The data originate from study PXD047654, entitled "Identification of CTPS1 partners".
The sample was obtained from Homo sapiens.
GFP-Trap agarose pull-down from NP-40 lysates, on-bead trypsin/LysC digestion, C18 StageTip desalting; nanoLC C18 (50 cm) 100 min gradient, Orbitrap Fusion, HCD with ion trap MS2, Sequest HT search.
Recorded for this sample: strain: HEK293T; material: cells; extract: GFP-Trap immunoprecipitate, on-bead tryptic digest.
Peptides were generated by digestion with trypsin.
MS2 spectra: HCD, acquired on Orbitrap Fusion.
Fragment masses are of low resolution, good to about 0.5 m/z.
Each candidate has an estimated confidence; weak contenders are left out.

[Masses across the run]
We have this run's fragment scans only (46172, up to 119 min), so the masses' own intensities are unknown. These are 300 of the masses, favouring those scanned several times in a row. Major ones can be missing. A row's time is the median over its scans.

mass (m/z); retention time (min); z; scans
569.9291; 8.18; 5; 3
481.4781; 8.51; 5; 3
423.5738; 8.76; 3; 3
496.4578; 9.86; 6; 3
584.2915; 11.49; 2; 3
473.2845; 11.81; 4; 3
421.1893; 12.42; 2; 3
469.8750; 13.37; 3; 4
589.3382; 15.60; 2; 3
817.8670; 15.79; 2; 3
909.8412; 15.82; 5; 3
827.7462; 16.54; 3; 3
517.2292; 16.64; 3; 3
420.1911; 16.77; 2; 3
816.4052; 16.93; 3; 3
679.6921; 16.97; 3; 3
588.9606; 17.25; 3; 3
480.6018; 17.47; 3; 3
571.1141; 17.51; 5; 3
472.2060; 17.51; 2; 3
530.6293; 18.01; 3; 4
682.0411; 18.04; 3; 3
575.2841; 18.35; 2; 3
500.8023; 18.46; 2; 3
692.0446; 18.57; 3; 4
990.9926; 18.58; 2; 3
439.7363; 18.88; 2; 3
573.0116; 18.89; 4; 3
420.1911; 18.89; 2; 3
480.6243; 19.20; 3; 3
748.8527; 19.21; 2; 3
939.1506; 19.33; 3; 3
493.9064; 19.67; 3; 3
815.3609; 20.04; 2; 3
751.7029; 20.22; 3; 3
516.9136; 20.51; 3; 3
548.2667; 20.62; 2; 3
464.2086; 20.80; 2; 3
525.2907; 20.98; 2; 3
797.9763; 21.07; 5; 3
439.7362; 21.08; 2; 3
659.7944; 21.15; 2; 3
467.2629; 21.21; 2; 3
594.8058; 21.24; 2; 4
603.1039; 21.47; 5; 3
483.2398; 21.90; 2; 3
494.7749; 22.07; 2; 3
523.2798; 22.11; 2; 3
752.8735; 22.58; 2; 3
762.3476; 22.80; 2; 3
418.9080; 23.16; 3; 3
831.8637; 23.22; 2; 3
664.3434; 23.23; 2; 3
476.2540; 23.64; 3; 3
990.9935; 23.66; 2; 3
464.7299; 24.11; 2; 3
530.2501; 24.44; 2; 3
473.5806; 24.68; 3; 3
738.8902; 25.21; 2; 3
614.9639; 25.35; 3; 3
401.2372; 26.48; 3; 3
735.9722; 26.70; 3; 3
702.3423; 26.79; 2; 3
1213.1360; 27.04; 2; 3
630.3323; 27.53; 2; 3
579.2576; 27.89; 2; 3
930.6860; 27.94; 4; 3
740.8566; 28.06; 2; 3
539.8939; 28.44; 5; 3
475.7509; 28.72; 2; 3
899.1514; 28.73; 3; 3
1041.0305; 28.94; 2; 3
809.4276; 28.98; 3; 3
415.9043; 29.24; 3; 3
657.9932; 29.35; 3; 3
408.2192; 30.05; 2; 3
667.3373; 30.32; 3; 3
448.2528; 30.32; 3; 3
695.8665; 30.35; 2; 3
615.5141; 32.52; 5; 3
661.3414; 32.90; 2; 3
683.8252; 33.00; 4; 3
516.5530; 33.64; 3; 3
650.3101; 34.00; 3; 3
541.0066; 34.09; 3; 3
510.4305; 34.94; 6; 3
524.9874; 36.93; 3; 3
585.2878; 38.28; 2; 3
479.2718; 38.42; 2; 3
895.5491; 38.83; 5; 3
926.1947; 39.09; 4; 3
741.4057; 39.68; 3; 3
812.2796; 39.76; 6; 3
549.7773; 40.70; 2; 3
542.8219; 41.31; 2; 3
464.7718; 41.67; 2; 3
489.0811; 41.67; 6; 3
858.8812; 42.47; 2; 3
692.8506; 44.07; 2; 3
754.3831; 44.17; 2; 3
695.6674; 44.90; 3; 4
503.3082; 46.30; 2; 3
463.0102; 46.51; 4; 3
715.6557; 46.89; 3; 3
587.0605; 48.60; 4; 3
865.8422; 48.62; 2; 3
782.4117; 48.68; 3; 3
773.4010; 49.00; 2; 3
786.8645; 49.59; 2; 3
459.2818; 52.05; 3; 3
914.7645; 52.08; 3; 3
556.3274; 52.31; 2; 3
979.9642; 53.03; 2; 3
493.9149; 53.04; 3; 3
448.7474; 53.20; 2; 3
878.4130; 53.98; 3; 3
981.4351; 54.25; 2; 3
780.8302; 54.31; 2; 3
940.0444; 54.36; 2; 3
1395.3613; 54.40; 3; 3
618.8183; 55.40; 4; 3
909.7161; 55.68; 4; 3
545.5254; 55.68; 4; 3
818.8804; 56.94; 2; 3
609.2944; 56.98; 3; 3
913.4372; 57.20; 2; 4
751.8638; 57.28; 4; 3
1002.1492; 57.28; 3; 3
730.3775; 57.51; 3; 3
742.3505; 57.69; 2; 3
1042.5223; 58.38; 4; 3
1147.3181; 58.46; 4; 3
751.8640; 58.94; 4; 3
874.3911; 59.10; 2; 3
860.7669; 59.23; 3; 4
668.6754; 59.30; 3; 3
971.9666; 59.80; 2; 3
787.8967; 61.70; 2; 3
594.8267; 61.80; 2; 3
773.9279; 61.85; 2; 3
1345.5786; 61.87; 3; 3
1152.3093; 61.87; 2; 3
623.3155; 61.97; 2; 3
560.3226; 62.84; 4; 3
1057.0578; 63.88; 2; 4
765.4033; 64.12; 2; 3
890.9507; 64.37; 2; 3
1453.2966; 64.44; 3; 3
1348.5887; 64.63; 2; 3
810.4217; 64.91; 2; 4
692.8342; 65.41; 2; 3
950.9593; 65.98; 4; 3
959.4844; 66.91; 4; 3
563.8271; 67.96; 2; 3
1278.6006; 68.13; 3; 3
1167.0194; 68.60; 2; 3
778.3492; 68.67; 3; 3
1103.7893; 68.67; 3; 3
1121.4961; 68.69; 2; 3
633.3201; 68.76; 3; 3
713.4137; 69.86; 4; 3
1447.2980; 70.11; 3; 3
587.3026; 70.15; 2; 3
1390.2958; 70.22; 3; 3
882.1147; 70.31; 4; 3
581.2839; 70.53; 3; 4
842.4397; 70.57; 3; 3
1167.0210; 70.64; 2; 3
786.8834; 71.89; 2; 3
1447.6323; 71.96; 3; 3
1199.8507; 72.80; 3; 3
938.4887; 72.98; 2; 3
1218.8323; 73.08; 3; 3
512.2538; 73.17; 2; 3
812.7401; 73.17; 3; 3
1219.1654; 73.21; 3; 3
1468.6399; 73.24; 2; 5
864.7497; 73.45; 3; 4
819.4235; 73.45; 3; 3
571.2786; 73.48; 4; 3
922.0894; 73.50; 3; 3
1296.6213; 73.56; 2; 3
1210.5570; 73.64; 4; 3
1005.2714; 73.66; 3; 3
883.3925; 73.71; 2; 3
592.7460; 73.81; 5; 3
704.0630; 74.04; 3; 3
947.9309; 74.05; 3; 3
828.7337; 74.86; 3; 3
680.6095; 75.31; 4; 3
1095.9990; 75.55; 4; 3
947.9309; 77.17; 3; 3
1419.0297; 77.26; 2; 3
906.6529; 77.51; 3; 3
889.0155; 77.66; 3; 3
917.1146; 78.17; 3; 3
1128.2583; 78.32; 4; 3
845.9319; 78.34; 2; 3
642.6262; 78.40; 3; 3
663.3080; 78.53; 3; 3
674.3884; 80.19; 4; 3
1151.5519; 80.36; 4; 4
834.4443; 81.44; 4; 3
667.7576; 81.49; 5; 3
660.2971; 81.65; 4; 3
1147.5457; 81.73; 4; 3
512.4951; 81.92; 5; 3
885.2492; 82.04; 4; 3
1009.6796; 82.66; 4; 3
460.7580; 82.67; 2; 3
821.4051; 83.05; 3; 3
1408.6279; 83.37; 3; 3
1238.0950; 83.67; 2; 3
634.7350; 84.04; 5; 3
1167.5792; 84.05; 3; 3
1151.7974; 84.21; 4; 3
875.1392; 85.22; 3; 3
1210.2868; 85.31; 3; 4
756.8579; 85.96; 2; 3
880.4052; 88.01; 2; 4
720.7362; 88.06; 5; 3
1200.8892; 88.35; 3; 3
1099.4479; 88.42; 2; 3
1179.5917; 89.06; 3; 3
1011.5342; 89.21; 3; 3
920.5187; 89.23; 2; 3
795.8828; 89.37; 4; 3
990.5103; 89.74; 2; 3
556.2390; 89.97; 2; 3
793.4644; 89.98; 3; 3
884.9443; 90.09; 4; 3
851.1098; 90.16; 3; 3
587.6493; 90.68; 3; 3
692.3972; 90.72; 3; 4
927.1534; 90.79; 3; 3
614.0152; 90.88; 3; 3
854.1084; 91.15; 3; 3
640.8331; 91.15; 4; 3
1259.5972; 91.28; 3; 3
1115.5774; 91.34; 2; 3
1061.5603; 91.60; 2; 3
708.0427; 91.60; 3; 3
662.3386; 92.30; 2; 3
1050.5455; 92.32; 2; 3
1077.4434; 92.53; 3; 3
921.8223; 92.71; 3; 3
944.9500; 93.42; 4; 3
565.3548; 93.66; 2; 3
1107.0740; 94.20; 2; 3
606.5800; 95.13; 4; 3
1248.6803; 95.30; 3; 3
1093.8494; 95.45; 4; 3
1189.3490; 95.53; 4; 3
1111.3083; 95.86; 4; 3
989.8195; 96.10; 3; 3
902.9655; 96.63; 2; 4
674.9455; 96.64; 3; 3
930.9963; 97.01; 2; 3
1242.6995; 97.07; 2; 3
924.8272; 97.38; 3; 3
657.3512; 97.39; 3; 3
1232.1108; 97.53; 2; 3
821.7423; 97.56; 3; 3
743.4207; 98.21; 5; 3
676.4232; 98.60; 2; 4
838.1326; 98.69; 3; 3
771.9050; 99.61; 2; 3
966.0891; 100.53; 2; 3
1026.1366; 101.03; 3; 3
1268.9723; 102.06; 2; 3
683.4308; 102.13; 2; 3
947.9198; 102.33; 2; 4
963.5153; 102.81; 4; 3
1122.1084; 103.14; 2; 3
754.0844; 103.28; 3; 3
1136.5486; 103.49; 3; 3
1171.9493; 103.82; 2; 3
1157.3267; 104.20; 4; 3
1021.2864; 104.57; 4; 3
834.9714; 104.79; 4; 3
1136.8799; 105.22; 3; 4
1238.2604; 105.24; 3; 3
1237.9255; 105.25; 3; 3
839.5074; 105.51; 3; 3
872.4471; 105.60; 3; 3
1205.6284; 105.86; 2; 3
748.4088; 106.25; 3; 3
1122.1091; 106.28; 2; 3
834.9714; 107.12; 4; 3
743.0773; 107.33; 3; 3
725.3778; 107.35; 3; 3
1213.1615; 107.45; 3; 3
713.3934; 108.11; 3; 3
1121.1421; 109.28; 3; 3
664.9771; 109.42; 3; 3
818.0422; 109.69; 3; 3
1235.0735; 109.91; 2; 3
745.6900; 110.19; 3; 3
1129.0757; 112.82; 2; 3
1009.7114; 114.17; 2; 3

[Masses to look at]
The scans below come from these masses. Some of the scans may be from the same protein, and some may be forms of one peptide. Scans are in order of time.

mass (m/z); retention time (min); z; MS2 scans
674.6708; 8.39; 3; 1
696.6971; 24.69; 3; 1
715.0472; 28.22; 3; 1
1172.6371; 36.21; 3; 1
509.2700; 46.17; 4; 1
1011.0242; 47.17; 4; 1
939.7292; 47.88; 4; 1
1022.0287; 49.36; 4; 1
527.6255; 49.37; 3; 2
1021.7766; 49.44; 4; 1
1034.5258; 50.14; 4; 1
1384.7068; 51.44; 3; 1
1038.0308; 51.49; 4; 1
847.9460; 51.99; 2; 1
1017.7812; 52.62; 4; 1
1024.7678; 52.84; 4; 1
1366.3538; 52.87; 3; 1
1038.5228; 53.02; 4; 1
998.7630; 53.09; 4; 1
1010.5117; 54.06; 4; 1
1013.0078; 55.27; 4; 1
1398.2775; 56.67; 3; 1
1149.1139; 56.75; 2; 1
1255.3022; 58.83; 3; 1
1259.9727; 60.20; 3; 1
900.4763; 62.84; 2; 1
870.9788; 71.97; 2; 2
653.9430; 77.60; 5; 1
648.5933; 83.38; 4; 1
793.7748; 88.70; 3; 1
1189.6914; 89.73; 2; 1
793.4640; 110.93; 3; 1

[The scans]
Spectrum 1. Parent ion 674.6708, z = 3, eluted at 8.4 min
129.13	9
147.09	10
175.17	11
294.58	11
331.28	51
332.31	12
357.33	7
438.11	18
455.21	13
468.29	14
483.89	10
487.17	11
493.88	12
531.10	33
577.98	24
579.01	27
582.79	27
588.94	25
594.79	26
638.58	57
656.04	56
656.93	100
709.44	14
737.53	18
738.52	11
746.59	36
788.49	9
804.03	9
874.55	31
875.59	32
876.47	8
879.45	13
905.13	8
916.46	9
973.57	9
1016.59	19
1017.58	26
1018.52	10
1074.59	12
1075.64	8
Fragment matches:
656.04: y18(3+)
746.59: y14(2+) or b15(2+)
531.10: y4 or b5
579.01: b17(3+)
737.53: b15-18(2+) or y14-18(2+)
294.58: b6(2+) or y5(2+)
175.17: y1
804.03: y15(2+)
788.49: b8
916.46: b9
905.13: y17(2+)
Best match: GRTTDGSLQNTSSEGSRLR
Assignment confidence: strong, 90%
Protein: a variant or close relative of Fragile X messenger ribonucleoprotein 1 (FMR1, Q06787)

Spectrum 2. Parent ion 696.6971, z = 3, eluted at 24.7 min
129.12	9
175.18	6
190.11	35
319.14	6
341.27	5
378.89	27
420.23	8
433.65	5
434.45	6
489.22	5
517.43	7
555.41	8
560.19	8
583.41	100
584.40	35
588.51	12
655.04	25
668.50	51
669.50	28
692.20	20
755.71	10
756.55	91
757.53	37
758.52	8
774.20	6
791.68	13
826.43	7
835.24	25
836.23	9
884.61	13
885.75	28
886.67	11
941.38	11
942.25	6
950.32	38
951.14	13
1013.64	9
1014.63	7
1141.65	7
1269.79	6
Fragment matches:
756.55: y7
950.32: y17(2+)
757.53: y7 iso1
190.11: b1
885.75: y16(2+)
378.89: y7(2+)
835.24: y15(2+)
884.61: y8
791.68: y14(2+)
588.51: y5
941.38: y17-18(2+)
1013.64: y9
420.23: b3
560.19: b5-18
517.43: y4
1141.65: y10
1014.63: y9 iso1
1269.79: y11
175.18: y1
319.14: b2
489.22: b4-18
Best match: [Acetyl]-M[Oxidation]ETSALKQQEQPAATKIR
Assignment confidence: very strong, 99%
Protein: Replication factor C subunit 5 (RFC5, P40937)

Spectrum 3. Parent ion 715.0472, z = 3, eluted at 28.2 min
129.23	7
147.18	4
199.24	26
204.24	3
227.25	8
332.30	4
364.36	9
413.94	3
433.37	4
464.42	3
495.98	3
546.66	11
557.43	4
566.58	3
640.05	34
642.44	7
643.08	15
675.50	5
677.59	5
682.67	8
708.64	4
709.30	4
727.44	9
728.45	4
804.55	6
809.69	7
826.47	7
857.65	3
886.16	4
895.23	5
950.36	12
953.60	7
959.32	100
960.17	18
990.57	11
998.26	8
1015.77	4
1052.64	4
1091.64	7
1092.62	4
Fragment matches:
959.32: y17(2+)
640.05: y17(3+)
199.24: a2
950.36: y17-18(2+) or y17-17(2+)
546.66: y10(2+)
990.57: y9
227.25: b2
1091.64: y10
129.23: y1-18
953.60: b8
804.55: y7
675.50: y6
433.37: y4
1015.77: y18(2+)
1092.62: y10 iso1
147.18: y1
332.30: y3
1052.64: b9
495.98: y9(2+)
204.24: y2
Best match: LLPERQTDVTGEEELTKGK
Assignment confidence: very strong, 99%
Protein: Mediator of DNA damage checkpoint protein 1 (MDC1, Q14676)

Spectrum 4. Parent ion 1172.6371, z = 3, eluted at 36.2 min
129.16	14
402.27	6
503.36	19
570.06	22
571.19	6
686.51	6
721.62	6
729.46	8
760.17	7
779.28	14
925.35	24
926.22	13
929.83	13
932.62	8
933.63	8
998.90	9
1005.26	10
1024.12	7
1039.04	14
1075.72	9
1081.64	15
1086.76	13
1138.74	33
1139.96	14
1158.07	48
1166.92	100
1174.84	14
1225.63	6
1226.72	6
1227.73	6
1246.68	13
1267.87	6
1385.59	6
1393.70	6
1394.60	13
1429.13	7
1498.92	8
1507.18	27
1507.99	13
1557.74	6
Fragment matches:
1138.74: y10
1507.18: y28(2+)
925.35: b9
570.06: y10(2+)
503.36: b5
1039.04: y29(3+)
929.83: y26(3+)
926.22: b9 iso1
1005.26: y28(3+)
998.90: y18(2+)
729.46: b7
402.27: b4
1557.74: y29(2+)
1393.70: y26(2+)
721.62: y13(2+)
Best match: SSVKTPEPVVPTAPELRPSTSTDRPVTPKPTSR picked at isotope +1
Assignment confidence: strong, 90%
Protein: Mediator of DNA damage checkpoint protein 1 (MDC1, Q14676)

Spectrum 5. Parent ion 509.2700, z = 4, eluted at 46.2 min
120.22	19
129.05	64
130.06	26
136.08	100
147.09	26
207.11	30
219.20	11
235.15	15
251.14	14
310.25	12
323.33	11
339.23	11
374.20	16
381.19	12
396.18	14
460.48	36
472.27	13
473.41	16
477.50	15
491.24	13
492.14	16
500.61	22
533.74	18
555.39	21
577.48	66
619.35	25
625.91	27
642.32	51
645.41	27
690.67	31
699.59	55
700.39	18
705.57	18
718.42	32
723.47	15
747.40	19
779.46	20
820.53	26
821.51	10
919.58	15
Fragment matches:
136.08: imm Y
577.48: y5 or y10(2+)
460.48: y8(2+)
718.42: b6
820.53: y7
147.09: y1
555.39: b5
120.22: imm F
705.57: y6
533.74: y9(2+)
919.58: y8
381.19: y3
310.25: y2
821.51: y7 iso1
Best match: SEKPLYYSFVDKPVAYK
Assignment confidence: very strong, 99%
Protein: TATA box-binding protein-associated factor RNA polymerase I subunit B (TAF1B, Q53T94)

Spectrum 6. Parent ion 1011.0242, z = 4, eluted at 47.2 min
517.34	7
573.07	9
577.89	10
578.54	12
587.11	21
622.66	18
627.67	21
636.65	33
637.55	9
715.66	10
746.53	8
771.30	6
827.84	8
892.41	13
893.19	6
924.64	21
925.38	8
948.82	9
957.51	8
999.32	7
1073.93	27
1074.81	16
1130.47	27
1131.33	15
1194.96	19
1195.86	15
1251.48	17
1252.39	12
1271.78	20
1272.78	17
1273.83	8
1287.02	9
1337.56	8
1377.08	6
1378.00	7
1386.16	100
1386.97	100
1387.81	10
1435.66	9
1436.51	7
Fragment matches:
1386.16: y26(2+)
636.65: b12(2+)
1073.93: y20(2+)
1130.47: y21(2+)
587.11: b11(2+)
1271.78: b12
1194.96: y22(2+)
1251.48: y23(2+)
1272.78: b12 iso1
715.66: y13(2+)
1435.66: y27(2+)
948.82: b18(2+)
1287.02: y24(2+)
1337.56: y25(2+)
957.51: y27(3+)
746.53: b7
517.34: b5
771.30: b15(2+)
Best match: SRSSVKTPETVVPTALELQPSTSTDRPVTSEPTSQATR
Assignment confidence: strong, 90%
Protein: Mediator of DNA damage checkpoint protein 1 (MDC1, Q14676)

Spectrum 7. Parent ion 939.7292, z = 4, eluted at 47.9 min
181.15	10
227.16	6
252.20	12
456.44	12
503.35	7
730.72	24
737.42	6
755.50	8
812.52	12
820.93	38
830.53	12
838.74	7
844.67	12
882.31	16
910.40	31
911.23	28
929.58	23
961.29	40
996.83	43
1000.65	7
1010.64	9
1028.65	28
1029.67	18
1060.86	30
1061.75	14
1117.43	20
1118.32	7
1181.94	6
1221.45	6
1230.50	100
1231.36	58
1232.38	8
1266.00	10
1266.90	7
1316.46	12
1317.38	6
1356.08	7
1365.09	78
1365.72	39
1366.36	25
Fragment matches:
1230.50: y23(2+)
1365.09: y26(2+)
996.83: y19(2+)
961.29: y18(2+)
910.40: y26(3+)
1060.86: y20(2+)
1028.65: b10
730.72: y13(2+)
929.58: b9
1117.43: y21(2+)
1029.67: b10 iso1
882.31: y16(2+)
252.20: b5(2+)
456.44: b9-18(2+)
830.53: b8
812.52: b8-18
1316.46: y25(2+)
1266.00: y24(2+)
1010.64: b10-18
1000.65: a10
503.35: b5
1221.45: y23-18(2+)
1181.94: y22(2+)
Best match: SSVKTPETVVPTAPELQASASTDQPVTSEPTSRTTR
Assignment confidence: strong, 90%
Protein: Mediator of DNA damage checkpoint protein 1 (MDC1, Q14676)

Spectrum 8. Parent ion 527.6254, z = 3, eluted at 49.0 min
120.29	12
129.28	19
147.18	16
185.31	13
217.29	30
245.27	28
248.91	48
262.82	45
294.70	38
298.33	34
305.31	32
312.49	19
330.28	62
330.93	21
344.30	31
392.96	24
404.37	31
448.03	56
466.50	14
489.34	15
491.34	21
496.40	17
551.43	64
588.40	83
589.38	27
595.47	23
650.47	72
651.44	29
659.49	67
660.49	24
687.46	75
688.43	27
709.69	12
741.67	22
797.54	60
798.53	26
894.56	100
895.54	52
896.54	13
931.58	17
Fragment matches:
894.56: y8
588.40: b5
687.46: b6
650.47: y6
551.43: y5
797.54: y7
448.03: y8(2+)
895.54: y8 iso1
294.70: b5(2+)
305.31: y3
344.30: b6(2+)
404.37: y4
651.44: y6 iso1
688.43: b6 iso1
798.53: y7 iso1
392.96: b7(2+)
741.67: y13(2+)
129.28: y1-18
931.58: b8
147.18: y1
466.50: b8(2+)
120.29: imm F
Best match: VQRGM[Oxidation]VPFVFVGTK
Assignment confidence: very strong, 99%
Protein: a variant or close relative of Fragile X messenger ribonucleoprotein 1 (FMR1, Q06787)

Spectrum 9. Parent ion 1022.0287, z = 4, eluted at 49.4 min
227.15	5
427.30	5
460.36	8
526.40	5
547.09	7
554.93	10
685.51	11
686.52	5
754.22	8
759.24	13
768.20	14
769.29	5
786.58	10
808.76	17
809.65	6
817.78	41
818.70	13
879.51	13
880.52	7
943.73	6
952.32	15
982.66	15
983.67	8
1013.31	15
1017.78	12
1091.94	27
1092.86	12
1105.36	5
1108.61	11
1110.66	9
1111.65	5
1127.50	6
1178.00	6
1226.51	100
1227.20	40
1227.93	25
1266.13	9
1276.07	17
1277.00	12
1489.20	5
Fragment matches:
1226.51: y23(2+)
817.78: b15(2+) or y23(3+)
1091.94: y20(2+)
1276.07: y24(2+)
982.66: y9
952.32: b18(2+)
768.20: b14(2+)
879.51: b8
685.51: y6
1108.61: b10
786.58: y7
554.93: b10(2+)
1110.66: y10
460.36: y4
983.67: y9 iso1
880.52: b8 iso1
1178.00: y22(2+)
1127.50: y21(2+)
1489.20: y28(2+)
1111.65: y10 iso1
227.15: b2-17
686.52: y6 iso1
Best match: SRTNM[Oxidation]SSVKTPETVVPTAPELQISTSTDQPVTPKPTSR picked at isotope +1
Assignment confidence: strong, 85%
Protein: Mediator of DNA damage checkpoint protein 1 (MDC1, Q14676)

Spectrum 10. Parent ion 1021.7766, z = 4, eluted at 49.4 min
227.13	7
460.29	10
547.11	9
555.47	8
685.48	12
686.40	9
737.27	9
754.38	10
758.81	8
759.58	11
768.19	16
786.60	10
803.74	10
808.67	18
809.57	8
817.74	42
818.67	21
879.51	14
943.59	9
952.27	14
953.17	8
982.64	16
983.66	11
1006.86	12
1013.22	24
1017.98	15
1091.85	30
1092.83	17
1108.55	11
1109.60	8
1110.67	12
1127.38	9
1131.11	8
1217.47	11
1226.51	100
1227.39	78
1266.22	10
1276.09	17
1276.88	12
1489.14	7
Fragment matches:
1226.51: y23(2+)
817.74: b15(2+) or y23(3+)
1091.85: y20(2+)
1276.09: y24(2+)
982.64: y9
768.19: b14(2+)
952.27: b18(2+)
879.51: b8
1110.67: y10
685.48: y6
1108.55: b10
983.66: y9 iso1
786.60: y7
460.29: y4
1127.38: y21(2+)
1109.60: b10 iso1
1489.14: y28(2+)
227.13: b2-17
Best match: SRTNM[Oxidation]SSVKTPETVVPTAPELQISTSTDQPVTPKPTSR
Assignment confidence: strong, 90%
Protein: Mediator of DNA damage checkpoint protein 1 (MDC1, Q14676)

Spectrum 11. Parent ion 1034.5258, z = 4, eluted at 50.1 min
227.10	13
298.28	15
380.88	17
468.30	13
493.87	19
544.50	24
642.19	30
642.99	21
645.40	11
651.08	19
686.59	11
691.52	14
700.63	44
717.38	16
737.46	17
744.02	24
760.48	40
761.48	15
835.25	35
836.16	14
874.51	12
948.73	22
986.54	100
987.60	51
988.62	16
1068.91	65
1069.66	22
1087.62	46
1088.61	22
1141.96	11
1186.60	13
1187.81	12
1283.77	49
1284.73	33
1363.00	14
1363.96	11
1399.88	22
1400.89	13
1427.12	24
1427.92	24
Fragment matches:
986.54: y9
1068.91: b20(2+)
987.60: y9 iso1
1283.77: y12
1087.62: y10
700.63: b13(2+)
760.48: y7
835.25: b16(2+)
1284.73: y12 iso1
544.50: y10(2+)
1427.12: b27(2+)
1399.88: b13
1088.61: y10 iso1
1069.66: y10-18
651.08: b12(2+)
493.87: y9(2+)
380.88: y7(2+)
761.48: y7 iso1
1363.00: b26(2+)
1400.89: b13 iso1
1186.60: y11
874.51: b8
645.40: b6
Best match: TNRSSVKTPETVVPTAPELQPSTSTDQPVTPEPTSQATR
Assignment confidence: strong, 90%
Protein: Mediator of DNA damage checkpoint protein 1 (MDC1, Q14676)

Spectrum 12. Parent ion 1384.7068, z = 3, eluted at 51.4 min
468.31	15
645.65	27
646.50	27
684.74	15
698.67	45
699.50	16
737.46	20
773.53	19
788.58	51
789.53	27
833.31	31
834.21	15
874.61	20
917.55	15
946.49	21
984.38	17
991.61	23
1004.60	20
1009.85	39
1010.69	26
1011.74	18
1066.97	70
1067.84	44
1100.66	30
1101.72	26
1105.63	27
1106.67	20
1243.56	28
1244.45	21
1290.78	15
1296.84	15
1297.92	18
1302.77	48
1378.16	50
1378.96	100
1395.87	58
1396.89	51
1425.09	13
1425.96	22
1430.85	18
Fragment matches:
1066.97: b20(2+)
1395.87: b13
788.58: y7
1396.89: b13 iso1
698.67: b13(2+)
1009.85: y19(2+)
833.31: b16(2+)
1100.66: b10
1243.56: y23(2+) or b24-18(2+)
1105.63: y10
789.53: y7 iso1
1101.72: b10 iso1
874.61: b8
1004.60: y9
1106.67: y10 iso1
773.53: b7
917.55: y8
1296.84: b12
1425.09: b27(2+)
Best match: TNRSSVKTPEPVVPTAPELQPSTSTDQPVTSEPTSQVTR picked at isotope +3
Assignment confidence: weak, 60%
Other possibilities: TNRSSVKTPEPVVPTAPELQPSTSTDQ[Deamidated]PVTSEPTSQVTR picked at isotope +2 - very weak, 15%; TNRSSVKTPEPVVPTAPELQ[Deamidated]PSTSTDQPVTSEPTSQVTR picked at isotope +2 - very weak, 5%; TN[Deamidated]RSSVKTPEPVVPTAPELQPSTSTDQPVTSEPTSQVTR picked at isotope +2 - very weak, 5%
Protein: Mediator of DNA damage checkpoint protein 1 (MDC1, Q14676)

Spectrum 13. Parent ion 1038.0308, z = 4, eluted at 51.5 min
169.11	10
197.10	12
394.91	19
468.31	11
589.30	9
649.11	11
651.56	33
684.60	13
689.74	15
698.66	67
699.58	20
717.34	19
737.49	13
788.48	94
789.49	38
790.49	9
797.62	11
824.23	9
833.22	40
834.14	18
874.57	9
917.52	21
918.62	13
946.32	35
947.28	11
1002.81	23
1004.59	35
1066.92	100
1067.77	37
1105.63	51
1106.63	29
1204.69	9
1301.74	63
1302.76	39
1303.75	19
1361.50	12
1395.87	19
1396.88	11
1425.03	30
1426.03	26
Fragment matches:
1066.92: b20(2+)
788.48: y7
698.66: b13(2+)
1301.74: y12
1105.63: y10
833.22: b16(2+)
1302.76: y12 iso1
789.49: y7 iso1
946.32: b18(2+)
1004.59: y9
651.56: y12(2+)
1425.03: b27(2+)
1106.63: y10 iso1
1002.81: b19(2+)
917.52: y8
1395.87: b13
394.91: y7(2+)
918.62: y8 iso1
649.11: b12(2+)
1396.88: b13 iso1
797.62: b15(2+)
1204.69: y11
874.57: b8
Best match: TNRSSVKTPEPVVPTAPELQPSTSTDQPVTSEPTSQVTR
Assignment confidence: strong, 90%
Protein: Mediator of DNA damage checkpoint protein 1 (MDC1, Q14676)

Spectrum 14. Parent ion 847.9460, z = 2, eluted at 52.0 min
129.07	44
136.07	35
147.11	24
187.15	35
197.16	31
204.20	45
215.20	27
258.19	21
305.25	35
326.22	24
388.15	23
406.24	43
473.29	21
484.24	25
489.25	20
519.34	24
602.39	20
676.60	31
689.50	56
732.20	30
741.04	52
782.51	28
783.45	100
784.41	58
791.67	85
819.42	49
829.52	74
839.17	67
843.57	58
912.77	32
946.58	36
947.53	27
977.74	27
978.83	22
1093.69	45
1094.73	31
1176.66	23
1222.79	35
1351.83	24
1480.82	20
Fragment matches:
791.67: y14(2+)
839.17: p-18(2+)
689.50: y7
741.04: y13(2+)
1093.69: y10
204.20: y2
129.07: y1-18
406.24: y4
946.58: y9
187.15: a2
1222.79: y11
305.25: y3
676.60: y12(2+)
197.16: b2-18
1094.73: y10 iso1
782.51: y14-18(2+)
947.53: y9 iso1
215.20: b2
1351.83: y12
147.11: y1
326.22: b3-18
519.34: y5
1176.66: b10
473.29: b4
602.39: b5
1480.82: y13
Best match: ITEEEFEKGLLTTGK
Assignment confidence: very strong, 99%
Protein: ATP-dependent RNA helicase DDX55 (DDX55, Q8NHQ9)

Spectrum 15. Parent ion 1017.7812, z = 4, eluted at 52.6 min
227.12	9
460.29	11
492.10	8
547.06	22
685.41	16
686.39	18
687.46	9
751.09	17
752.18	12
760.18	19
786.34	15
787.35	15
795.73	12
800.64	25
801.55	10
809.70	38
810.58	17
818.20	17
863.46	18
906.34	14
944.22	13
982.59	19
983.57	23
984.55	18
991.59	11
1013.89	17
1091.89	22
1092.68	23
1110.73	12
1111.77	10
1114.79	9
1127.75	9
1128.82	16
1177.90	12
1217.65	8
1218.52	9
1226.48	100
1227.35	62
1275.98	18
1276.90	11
Relative to scan 10, this peptide measures about 15.98 Da lighter. The peaks in common include that scan's y4, y6, y7, y9, y10, y20(2+) and y23(2+). Moved by the same mass, divided by the ion's charge: scan 10's b8 to 863.46, b14(2+) to 760.18, b18(2+) to 944.22.
Fragment matches:
1226.48: y23(2+)
809.70: b15(2+)
1092.68: b10 or y10-18
983.57: b19-18(2+)
1091.89: y20(2+)
760.18: b14(2+)
982.59: y9
863.46: b8
1275.98: y24(2+) or y36(3+)
685.41: y6
1128.82: b32(3+)
786.34: y7
944.22: b18(2+)
1110.73: y10
1177.90: y22(2+) or b22(2+)
460.29: y4
991.59: b9
1111.77: y10 iso1
227.12: b2-17
492.10: y9(2+)
Best match: SRTNMSSVKTPETVVPTAPELQISTSTDQPVTPKPTSR
Assignment confidence: strong, 90%
Protein: Mediator of DNA damage checkpoint protein 1 (MDC1, Q14676)

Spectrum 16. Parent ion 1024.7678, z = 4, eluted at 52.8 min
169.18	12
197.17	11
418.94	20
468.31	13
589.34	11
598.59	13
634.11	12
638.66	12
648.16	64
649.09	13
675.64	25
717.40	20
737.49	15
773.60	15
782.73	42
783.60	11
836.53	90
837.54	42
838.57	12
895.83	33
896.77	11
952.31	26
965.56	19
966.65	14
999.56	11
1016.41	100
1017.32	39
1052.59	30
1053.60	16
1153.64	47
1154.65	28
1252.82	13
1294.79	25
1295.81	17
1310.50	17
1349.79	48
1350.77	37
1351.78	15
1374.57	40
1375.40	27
Fragment matches:
1016.41: b19(2+)
836.53: y7
648.16: b12(2+)
1349.79: y12
1153.64: y10
837.54: y7 iso1
782.73: b15(2+)
1374.57: b26(2+)
1350.77: y12 iso1
895.83: b17(2+)
1052.59: y9
1154.65: y10 iso1
952.31: b18(2+)
675.64: y12(2+)
1294.79: b12
418.94: y7(2+)
965.56: y8
1310.50: b25(2+)
1295.81: b12 iso1
1053.60: y9 iso1
773.60: b7
966.65: y8 iso1
598.59: b11(2+)
1252.82: b24(2+) or y11
999.56: b9
Best match: NRSSVKTPEPVVPTAPELQPSTSTDQPVTSEPTYQATR
Assignment confidence: strong, 90%
Protein: Mediator of DNA damage checkpoint protein 1 (MDC1, Q14676)

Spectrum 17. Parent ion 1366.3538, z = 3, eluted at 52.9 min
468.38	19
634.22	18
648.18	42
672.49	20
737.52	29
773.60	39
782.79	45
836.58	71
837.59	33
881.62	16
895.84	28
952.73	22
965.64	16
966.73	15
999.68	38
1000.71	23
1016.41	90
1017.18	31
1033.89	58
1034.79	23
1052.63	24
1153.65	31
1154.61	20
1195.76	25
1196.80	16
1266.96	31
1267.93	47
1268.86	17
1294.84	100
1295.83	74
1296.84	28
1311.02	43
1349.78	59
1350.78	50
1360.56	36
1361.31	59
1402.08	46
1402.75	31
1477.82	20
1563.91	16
Fragment matches:
1294.84: b12
1016.41: b19(2+)
1295.83: b12 iso1
836.58: y7
1349.78: y12
1033.89: y19(2+)
1350.78: y12 iso1
1402.08: y26(2+)
782.79: b15(2+)
648.18: b12(2+)
773.60: b7
999.68: b9
837.59: y7 iso1
1153.65: y10
895.84: b17(2+)
1195.76: b11
1052.63: y9
1000.71: b9 iso1
1154.61: y10 iso1
1477.82: y13
672.49: b6
1196.80: b11 iso1
965.64: y8
1563.91: b15
Best match: NRSSVKTPEPVVPTAPELQPSTSTDQPVTSEPTYQATR picked at isotope +1
Assignment confidence: weak, 55%
Other possibilities: NRSSVKTPEPVVPTAPELQ[Deamidated]PSTSTDQPVTSEPTYQATR - very weak, 15%; N[Deamidated]RSSVKTPEPVVPTAPELQPSTSTDQPVTSEPTYQATR - very weak, 5%
Protein: Mediator of DNA damage checkpoint protein 1 (MDC1, Q14676), if the peptide is right

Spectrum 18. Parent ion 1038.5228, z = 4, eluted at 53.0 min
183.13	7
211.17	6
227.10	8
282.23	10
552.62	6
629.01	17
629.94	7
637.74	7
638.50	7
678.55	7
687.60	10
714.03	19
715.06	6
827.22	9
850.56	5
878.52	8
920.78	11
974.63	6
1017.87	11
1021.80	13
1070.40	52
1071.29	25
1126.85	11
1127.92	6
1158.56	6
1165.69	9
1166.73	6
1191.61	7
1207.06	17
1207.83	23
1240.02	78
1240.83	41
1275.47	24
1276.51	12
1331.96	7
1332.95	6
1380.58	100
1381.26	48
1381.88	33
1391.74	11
Fragment matches:
1380.58: y26(2+)
1240.02: y23(2+)
1070.40: y20(2+)
1275.47: y24(2+) or b12-17
714.03: y20(3+)
1021.80: y19(2+)
920.78: y26(3+)
1126.85: y21(2+)
1391.74: b13
687.60: b13-18(2+)
878.52: b8
1191.61: b11
1331.96: y25(2+)
552.62: b10(2+)
Best match: TNM[Oxidation]SSVKNPESTVPIAPELPPSTSTEQPVTPEPTSRATR picked at isotope +1
Assignment confidence: strong, 85%
Protein: Mediator of DNA damage checkpoint protein 1 (MDC1, Q14676)

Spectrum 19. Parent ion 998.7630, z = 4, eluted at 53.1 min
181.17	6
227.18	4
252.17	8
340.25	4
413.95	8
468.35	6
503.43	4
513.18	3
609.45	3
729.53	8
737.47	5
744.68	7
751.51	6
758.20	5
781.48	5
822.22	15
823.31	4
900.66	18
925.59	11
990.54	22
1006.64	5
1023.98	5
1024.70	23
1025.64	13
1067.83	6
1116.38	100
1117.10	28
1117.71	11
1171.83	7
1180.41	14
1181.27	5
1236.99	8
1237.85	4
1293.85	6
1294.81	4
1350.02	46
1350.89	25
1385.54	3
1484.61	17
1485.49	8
Fragment matches:
1116.38: y21(2+)
1350.02: y25(2+)
1024.70: b10
1484.61: y28(2+)
822.22: y15(2+)
1180.41: y22(2+)
1025.64: b10 iso1
925.59: b9
1117.71: b22(2+)
1236.99: y23(2+)
413.95: b8(2+)
729.53: b7
252.17: b5(2+)
744.68: y21(3+)
1293.85: b13
1006.64: b10-18
758.20: y14(2+)
503.43: b5
1294.81: b13 iso1
609.45: y11(2+)
1385.54: y26(2+)
513.18: b10(2+)
Best match: SSVKTPEPVVPTAPELQPSTSTDQPVTSEPTSQVTRGR picked at isotope +1
Assignment confidence: strong, 85%
Protein: Mediator of DNA damage checkpoint protein 1 (MDC1, Q14676)

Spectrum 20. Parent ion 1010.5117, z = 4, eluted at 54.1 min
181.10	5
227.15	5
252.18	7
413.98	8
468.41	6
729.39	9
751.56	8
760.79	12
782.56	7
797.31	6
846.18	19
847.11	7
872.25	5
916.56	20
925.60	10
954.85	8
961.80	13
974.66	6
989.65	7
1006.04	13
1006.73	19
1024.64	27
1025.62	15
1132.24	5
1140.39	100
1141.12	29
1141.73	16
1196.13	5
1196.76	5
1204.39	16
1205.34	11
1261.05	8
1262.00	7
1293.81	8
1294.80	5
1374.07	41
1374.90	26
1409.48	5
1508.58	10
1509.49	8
Fragment matches:
1140.39: y21(2+)
1374.07: y25(2+)
1024.64: b10
916.56: y25(3+)
846.18: y15(2+)
1204.39: y22(2+)
1025.62: b10 iso1
760.79: b15(2+) or y21(3+)
925.60: b9
1508.58: y28(2+)
729.39: b7
413.98: b8(2+)
1293.81: b13
1261.05: y23(2+)
252.18: b5(2+)
1409.48: y26(2+)
1294.80: b13 iso1
Best match: SSVKTPEPVVPTAPELQPSTSTDQPVTSEPTYQATRGR
Assignment confidence: strong, 90%
Protein: Mediator of DNA damage checkpoint protein 1 (MDC1, Q14676)

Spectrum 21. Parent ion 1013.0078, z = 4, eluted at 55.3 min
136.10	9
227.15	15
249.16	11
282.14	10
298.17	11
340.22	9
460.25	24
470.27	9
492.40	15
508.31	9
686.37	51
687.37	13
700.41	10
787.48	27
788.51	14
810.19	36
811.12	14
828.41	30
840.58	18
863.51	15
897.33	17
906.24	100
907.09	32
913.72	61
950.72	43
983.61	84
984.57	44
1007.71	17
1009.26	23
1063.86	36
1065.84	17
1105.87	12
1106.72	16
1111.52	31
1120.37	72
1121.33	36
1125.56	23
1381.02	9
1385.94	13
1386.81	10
Fragment matches:
906.24: y17(2+)
983.61: y9
1120.37: b21(2+)
686.37: y6
984.57: y9 iso1
950.72: b18(2+)
810.19: b15(2+)
1063.86: b20(2+)
1111.52: y10
787.48: y7
460.25: y4
227.15: b2-17
492.40: y9(2+)
863.51: b8
788.51: y7 iso1
687.37: y6 iso1
Best match: SRTNMSSVKNPESTVPIAPELPPSTSTEQPVTPEPTSR
Assignment confidence: strong, 90%
Protein: Mediator of DNA damage checkpoint protein 1 (MDC1, Q14676)

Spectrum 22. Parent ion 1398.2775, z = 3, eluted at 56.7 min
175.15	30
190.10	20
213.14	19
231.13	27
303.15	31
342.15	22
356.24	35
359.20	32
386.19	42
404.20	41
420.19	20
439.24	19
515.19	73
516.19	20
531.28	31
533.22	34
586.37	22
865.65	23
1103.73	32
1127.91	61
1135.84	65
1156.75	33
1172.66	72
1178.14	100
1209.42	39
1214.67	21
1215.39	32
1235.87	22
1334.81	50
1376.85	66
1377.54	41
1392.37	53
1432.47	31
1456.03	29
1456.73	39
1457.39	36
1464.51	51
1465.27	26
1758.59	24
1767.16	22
Fragment matches: none
Best match: no confident match

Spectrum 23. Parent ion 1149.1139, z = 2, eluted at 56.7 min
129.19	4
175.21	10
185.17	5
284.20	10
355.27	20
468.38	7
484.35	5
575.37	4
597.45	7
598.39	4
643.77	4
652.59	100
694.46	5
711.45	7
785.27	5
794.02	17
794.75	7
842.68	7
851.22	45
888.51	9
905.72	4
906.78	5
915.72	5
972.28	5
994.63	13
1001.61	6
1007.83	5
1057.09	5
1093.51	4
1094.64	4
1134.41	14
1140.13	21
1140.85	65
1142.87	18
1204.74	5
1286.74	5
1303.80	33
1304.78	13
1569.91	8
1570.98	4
Fragment matches:
652.59: y12(2+)
851.22: y16(2+)
1303.80: y12
1140.13: p-18(2+)
355.27: b4
794.02: y15(2+)
994.63: b10
1304.78: y12 iso1
284.20: b3
175.21: y1
888.51: y8-17
1569.91: y15-17
711.45: b7
597.45: b6
468.38: b5
1001.61: y9-17
1057.09: y20(2+)
972.28: y18(2+)
1007.83: y19(2+)
185.17: b2
694.46: b7-17
1286.74: y12-17
915.72: y17(2+)
1204.74: y11
1570.98: y15-17 iso1
575.37: y5
1093.51: b11
Best match: AIVAIENPADVSVISSRNTGQR
Assignment confidence: very strong, 99%
Protein: Small ribosomal subunit protein uS2 (RPSA, P08865) (or a close relative)

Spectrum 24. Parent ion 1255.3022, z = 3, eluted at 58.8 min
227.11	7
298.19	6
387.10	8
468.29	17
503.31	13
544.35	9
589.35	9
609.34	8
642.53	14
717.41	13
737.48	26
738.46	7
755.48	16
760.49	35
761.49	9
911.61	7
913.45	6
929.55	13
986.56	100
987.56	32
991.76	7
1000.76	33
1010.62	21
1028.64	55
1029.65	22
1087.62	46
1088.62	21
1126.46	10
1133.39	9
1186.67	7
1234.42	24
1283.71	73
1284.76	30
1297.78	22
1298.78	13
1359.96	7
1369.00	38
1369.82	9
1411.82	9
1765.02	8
Relative to scan 11, the neutral mass is about 371.19 Da lighter. The peaks in common include that scan's y7, y9, y10, y11 and y12. Shifted by that mass: that scan's b8 to 503.31 (b5 here), b13 to 1028.64 (b10 here).
Fragment matches:
986.56: y9
1283.71: y12
1028.64: b10
1087.62: y10
1369.00: y26(2+)
760.49: y7
1000.76: y19(2+)
987.56: y9 iso1
1284.76: y12 iso1
1234.42: y23(2+)
1029.65: b10 iso1
1297.78: b13
1010.62: b10-18
1088.62: y10 iso1
642.53: y12(2+)
503.31: b5
1298.78: b13 iso1
929.55: b9
544.35: y5-18 or y10(2+)
1411.82: y13
761.49: y7 iso1
1765.02: b17
1186.67: y11
911.61: b9-18
991.76: y19-18(2+)
1359.96: y26-18(2+)
Best match: SSVKTPETVVPTAPELQPSTSTDQPVTPEPTSQATR
Assignment confidence: strong, 90%
Protein: Mediator of DNA damage checkpoint protein 1 (MDC1, Q14676)

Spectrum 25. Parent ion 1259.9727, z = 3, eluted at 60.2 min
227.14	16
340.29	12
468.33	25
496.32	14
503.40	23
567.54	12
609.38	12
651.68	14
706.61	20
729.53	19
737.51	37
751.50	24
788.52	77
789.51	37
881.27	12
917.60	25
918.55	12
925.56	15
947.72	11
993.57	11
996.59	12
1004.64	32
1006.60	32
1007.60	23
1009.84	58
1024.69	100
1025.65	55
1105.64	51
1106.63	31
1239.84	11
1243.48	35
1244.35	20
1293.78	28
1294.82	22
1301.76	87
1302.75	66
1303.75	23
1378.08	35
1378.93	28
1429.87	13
Against scan 13, the neutral mass is about 371.20 Da lighter. The peaks in common include that scan's y7, y8, y9, y10, y12 and y12(2+). Moved by the same mass, divided by the ion's charge: scan 13's b13 to 1024.69 (b10 here), b20(2+) to 881.27 (b17(2+) here).
Fragment matches:
1024.69: b10
1301.76: y12
788.52: y7
1302.75: y12 iso1
1009.84: y19(2+)
1025.65: b10 iso1
1105.64: y10
789.51: y7 iso1
1243.48: y23(2+)
1378.08: y26(2+)
1004.64: y9
1006.60: b10-18
1106.63: y10 iso1
1293.78: b13
917.60: y8
503.40: y4 or b5
1294.82: b13 iso1
729.53: b7
925.56: b9
651.68: y12(2+)
1429.87: y13
881.27: b17(2+)
918.55: y8 iso1
996.59: a10
Best match: SSVKTPEPVVPTAPELQPSTSTDQPVTSEPTSQVTR
Assignment confidence: strong, 90%
Protein: Mediator of DNA damage checkpoint protein 1 (MDC1, Q14676)

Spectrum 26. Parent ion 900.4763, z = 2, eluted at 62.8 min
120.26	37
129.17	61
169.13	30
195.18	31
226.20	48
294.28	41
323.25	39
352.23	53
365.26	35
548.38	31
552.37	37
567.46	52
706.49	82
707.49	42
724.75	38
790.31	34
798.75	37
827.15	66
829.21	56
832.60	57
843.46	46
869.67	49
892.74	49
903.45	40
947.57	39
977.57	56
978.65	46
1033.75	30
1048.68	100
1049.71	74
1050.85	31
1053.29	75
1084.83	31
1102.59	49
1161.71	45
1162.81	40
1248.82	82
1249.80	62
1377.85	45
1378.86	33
Fragment matches:
1048.68: y9
1248.82: y11
1049.71: y9 iso1
827.15: y15(2+)
1249.80: y11 iso1
129.17: y1-18
977.57: y8
352.23: b3
1377.85: y12
1161.71: y10
294.28: y2
1162.81: y10 iso1
552.37: b5
798.75: y14(2+)
365.26: y3
1378.86: y12 iso1
Best match: FGFAESIANQRITAFK
Assignment confidence: very strong, 99%
Protein: Exosome complex component RRP45 (EXOSC9, Q06265)

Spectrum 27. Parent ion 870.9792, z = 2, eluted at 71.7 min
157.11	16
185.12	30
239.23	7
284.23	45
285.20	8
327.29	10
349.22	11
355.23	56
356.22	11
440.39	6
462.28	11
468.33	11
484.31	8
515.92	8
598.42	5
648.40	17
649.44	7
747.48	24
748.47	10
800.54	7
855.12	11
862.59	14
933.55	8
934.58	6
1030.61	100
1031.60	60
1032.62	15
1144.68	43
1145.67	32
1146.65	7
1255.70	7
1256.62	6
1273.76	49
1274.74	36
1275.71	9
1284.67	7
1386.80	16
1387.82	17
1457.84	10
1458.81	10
Relative to scan 23, the neutral mass is about 556.27 Da lighter. Recurring here: that scan's b2, b3, b4 and b5. Shifted by that mass, divided by the ion's charge: scan 23's y11 to 648.40 (y6 here), y12 to 747.48 (y7 here), y15(2+) to 515.92 (y10(2+) here).
Fragment matches:
1030.61: y10
1031.60: y10 iso1
355.23: b4
1273.76: y12
284.23: b3
1144.68: y11
1274.74: y12 iso1
1145.67: y11 iso1
185.12: b2
747.48: y7
648.40: y6
1387.82: y13 iso1
1386.80: y13
157.11: y1-18 or a2
356.22: b4 iso1
462.28: y4
349.22: y3
468.33: b5
1457.84: y14
748.47: y7 iso1
1458.81: y14 iso1
327.29: a4
515.92: y10(2+)
933.55: y9
649.44: y6 iso1
1255.70: y12-18
440.39: a5
934.58: y9 iso1
Best match: AIVAIENPADVSVISSR
Assignment confidence: very strong, 99%
Protein: Small ribosomal subunit protein uS2 (RPSA, P08865) (or a close relative)

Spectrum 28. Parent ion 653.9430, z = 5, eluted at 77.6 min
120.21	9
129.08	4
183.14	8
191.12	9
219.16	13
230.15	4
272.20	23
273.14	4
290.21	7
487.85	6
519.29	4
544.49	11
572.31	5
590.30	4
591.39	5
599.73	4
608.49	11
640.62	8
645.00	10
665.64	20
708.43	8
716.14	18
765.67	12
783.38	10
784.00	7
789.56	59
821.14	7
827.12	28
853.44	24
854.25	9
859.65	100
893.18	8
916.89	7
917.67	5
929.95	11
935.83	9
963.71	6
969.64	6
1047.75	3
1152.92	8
Fragment matches:
789.56: y13(2+) or y21(3+)
827.12: y22(3+)
272.20: y2
665.64: y11(2+)
716.14: y12(2+)
219.16: b2
765.67: y20(3+) or b16(2+)
608.49: y10(2+)
544.49: y9(2+)
120.21: imm F
191.12: a2
935.83: y26(3+)
708.43: b15-18(2+)
290.21: b3
487.85: y8(2+)
572.31: b7-18
519.29: b6
590.30: b7
Best match: FAAATGATPIAGRFTPGTFTNQIQAAFREPR
Assignment confidence: very strong, 99%
Protein: Small ribosomal subunit protein uS2 (RPSA, P08865)

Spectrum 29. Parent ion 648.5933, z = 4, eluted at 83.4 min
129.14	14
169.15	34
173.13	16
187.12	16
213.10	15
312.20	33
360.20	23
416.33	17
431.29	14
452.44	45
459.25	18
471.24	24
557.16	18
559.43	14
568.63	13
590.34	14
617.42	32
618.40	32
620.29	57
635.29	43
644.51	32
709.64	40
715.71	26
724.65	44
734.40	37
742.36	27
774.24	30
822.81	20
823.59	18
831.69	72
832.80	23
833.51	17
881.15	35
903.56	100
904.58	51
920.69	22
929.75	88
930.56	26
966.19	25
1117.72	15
Fragment matches:
903.56: y7
929.75: y16(2+)
831.69: y14(2+)
620.29: y16(3+)
904.58: y7 iso1
452.44: y7(2+)
724.65: y12(2+)
635.29: b5
734.40: b6
881.15: y15(2+)
644.51: p-18(4+)
774.24: y13(2+)
471.24: b4-17
920.69: y16-18(2+)
416.33: y3
187.12: b3(2+)
1117.72: y9
559.43: y9(2+)
Best match: QFPDFVPVDVNTDTIPFKDKIR
Assignment confidence: strong, 90%
Protein: ATP-dependent RNA helicase DDX55 (DDX55, Q8NHQ9)

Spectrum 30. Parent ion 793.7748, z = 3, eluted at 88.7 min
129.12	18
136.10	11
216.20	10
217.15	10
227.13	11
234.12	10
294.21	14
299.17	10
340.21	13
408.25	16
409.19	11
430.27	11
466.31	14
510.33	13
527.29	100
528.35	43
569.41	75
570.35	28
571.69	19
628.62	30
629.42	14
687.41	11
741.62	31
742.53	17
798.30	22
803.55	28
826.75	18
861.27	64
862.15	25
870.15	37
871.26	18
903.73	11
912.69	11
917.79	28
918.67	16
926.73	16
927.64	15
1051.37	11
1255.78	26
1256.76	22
Fragment matches:
527.29: y5
569.41: b5
861.27: b16-18(2+)
528.35: y5 iso1
870.15: b16(2+)
741.62: b13(2+)
628.62: b11(2+)
803.55: b7
570.35: b5 iso1
917.79: b17-18(2+)
1255.78: b11
798.30: b14(2+)
1256.76: b11 iso1
826.75: b15(2+)
926.73: b17(2+)
510.33: y5-17
430.27: y4
217.15: y2-17
216.20: y2-18
234.12: y2
Best match: LARLDPHPELLPELGSLPPVNT picked at isotope +1
Assignment confidence: very strong, 99%
Protein: Histone-lysine N-methyltransferase EHMT2 (EHMT2, Q96KQ7)

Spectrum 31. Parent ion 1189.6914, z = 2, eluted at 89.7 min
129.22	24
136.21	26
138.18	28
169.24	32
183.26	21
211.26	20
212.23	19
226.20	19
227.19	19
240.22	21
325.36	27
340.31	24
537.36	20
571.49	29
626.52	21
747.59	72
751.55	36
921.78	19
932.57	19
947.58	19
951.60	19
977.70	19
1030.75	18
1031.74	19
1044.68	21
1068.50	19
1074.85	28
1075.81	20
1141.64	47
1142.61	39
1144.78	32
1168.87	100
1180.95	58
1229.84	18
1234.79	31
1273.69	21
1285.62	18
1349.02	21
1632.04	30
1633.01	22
Relative to scan 27, the neutral mass is about 637.42 Da heavier. Shared peaks include scan 27's y7, y10, y11 and y12. Shifted by that mass: scan 27's b3 to 921.78 (b9 here).
Fragment matches:
747.59: y7
1180.95: p-18(2+)
1144.78: y11
1234.79: b12
1632.04: b16
340.31: b3
1633.01: b16 iso1
1349.02: b13
1273.69: y12
921.78: b9
1030.75: y10
Best match: LLLAARAIVAIENPADVSVISSR
Assignment confidence: strong, 90%
Protein: Small ribosomal subunit protein uS2 (RPSA, P08865) (or a close relative)

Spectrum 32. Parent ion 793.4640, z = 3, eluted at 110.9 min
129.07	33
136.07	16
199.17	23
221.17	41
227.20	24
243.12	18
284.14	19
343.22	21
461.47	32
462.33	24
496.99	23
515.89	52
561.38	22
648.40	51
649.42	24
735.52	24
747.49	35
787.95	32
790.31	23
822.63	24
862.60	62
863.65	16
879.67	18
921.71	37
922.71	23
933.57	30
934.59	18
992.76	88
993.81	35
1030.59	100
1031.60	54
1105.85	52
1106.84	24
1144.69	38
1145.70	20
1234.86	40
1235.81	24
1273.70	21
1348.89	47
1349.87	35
The same neutral mass as scan 31, at another charge, but 21 min later. Shared peaks include that scan's b9, b12, b13, y7, y10, y11 and y12.
Fragment matches:
1030.59: y10
992.76: b10
862.60: y8
1031.60: y10 iso1
515.89: y10(2+)
1105.85: b11
648.40: y6
1348.89: b13
1234.86: b12
1144.69: y11
921.71: b9
1349.87: b13 iso1
747.49: y7
993.81: b10 iso1
461.47: b9(2+)
933.57: y9
462.33: y4
649.42: y6 iso1
822.63: b8
1235.81: b12 iso1
227.20: b2
1106.84: b11 iso1
922.71: b9 iso1
496.99: b10(2+)
199.17: a2
561.38: y5
1273.70: y12
1145.70: y11 iso1
934.59: y9 iso1
863.65: y8 iso1
Best match: LLLAARAIVAIENPADVSVISSR
Assignment confidence: very strong, 99%
Protein: Small ribosomal subunit protein uS2 (RPSA, P08865) (or a close relative)

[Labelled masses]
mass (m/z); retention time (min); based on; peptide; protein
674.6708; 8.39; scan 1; GRTTDGSLQNTSSEGSRLR; a variant or close relative of FMR1
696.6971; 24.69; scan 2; [Acetyl]-M[Oxidation]ETSALKQQEQPAATKIR; RFC5
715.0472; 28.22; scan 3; LLPERQTDVTGEEELTKGK; MDC1
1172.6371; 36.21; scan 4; SSVKTPEPVVPTAPELRPSTSTDRPVTPKPTSR picked at isotope +1; MDC1
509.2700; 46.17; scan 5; SEKPLYYSFVDKPVAYK; TAF1B
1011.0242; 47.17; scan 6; SRSSVKTPETVVPTALELQPSTSTDRPVTSEPTSQATR; MDC1
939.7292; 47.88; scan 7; SSVKTPETVVPTAPELQASASTDQPVTSEPTSRTTR; MDC1
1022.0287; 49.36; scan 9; SRTNM[Oxidation]SSVKTPETVVPTAPELQISTSTDQPVTPKPTSR picked at isotope +1; MDC1
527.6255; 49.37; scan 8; VQRGM[Oxidation]VPFVFVGTK; a variant or close relative of FMR1
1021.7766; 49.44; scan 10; SRTNM[Oxidation]SSVKTPETVVPTAPELQISTSTDQPVTPKPTSR; MDC1
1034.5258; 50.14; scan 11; TNRSSVKTPETVVPTAPELQPSTSTDQPVTPEPTSQATR; MDC1
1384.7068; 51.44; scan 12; TNRSSVKTPEPVVPTAPELQPSTSTDQPVTSEPTSQVTR picked at isotope +3 (uncertain); MDC1
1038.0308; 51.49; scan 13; TNRSSVKTPEPVVPTAPELQPSTSTDQPVTSEPTSQVTR; MDC1
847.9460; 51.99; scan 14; ITEEEFEKGLLTTGK; DDX55
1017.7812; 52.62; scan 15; SRTNMSSVKTPETVVPTAPELQISTSTDQPVTPKPTSR; MDC1
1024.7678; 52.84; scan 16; NRSSVKTPEPVVPTAPELQPSTSTDQPVTSEPTYQATR; MDC1
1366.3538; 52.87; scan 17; NRSSVKTPEPVVPTAPELQPSTSTDQPVTSEPTYQATR picked at isotope +1 (uncertain); MDC1, if the peptide is right
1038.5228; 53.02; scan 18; TNM[Oxidation]SSVKNPESTVPIAPELPPSTSTEQPVTPEPTSRATR picked at isotope +1; MDC1
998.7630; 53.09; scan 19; SSVKTPEPVVPTAPELQPSTSTDQPVTSEPTSQVTRGR picked at isotope +1; MDC1
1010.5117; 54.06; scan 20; SSVKTPEPVVPTAPELQPSTSTDQPVTSEPTYQATRGR; MDC1
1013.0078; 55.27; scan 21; SRTNMSSVKNPESTVPIAPELPPSTSTEQPVTPEPTSR; MDC1
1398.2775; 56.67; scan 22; no label; -
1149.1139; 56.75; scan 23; AIVAIENPADVSVISSRNTGQR; RPSA (or a close relative)
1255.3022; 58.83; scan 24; SSVKTPETVVPTAPELQPSTSTDQPVTPEPTSQATR; MDC1
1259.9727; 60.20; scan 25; SSVKTPEPVVPTAPELQPSTSTDQPVTSEPTSQVTR; MDC1
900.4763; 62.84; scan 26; FGFAESIANQRITAFK; EXOSC9
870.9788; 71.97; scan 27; AIVAIENPADVSVISSR; RPSA (or a close relative)
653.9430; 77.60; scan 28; FAAATGATPIAGRFTPGTFTNQIQAAFREPR; RPSA
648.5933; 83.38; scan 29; QFPDFVPVDVNTDTIPFKDKIR; DDX55
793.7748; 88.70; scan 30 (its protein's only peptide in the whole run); LARLDPHPELLPELGSLPPVNT picked at isotope +1; EHMT2 (rests on one peptide)
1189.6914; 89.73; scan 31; LLLAARAIVAIENPADVSVISSR; RPSA (or a close relative)
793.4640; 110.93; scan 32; LLLAARAIVAIENPADVSVISSR; RPSA (or a close relative)

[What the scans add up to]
- Scans 1 and 8: 2 peptides of Fragile X messenger ribonucleoprotein 1 (FMR1, Q06787) or of its close relatives.
- Scans 3, 4, 6, 7, 9, 10, 11, 12, 13, 15, 16, 18, 19, 20, 21, 24 and 25: 14 peptides of Mediator of DNA damage checkpoint protein 1 (MDC1, Q14676). These scans cover residues 838-856, 1150-1190, 1192-1229, 1233-1272, 1276-1308, 1312-1349, 1353-1393, 1437-1475 and 1481-1516 of its 2089 residues. Scan 17 may belong here too.
- Scans 14 and 29: 2 peptides of ATP-dependent RNA helicase DDX55 (DDX55, Q8NHQ9). These scans cover residues 470-491 and 569-583 of its 600 residues.
- Scans 23, 27, 28, 31 and 32: 4 peptides of Small ribosomal subunit protein uS2 (RPSA, P08865). These scans cover residues 58-85 and 90-120 of its 295 residues. 3 of the peptides could also come from a close relative.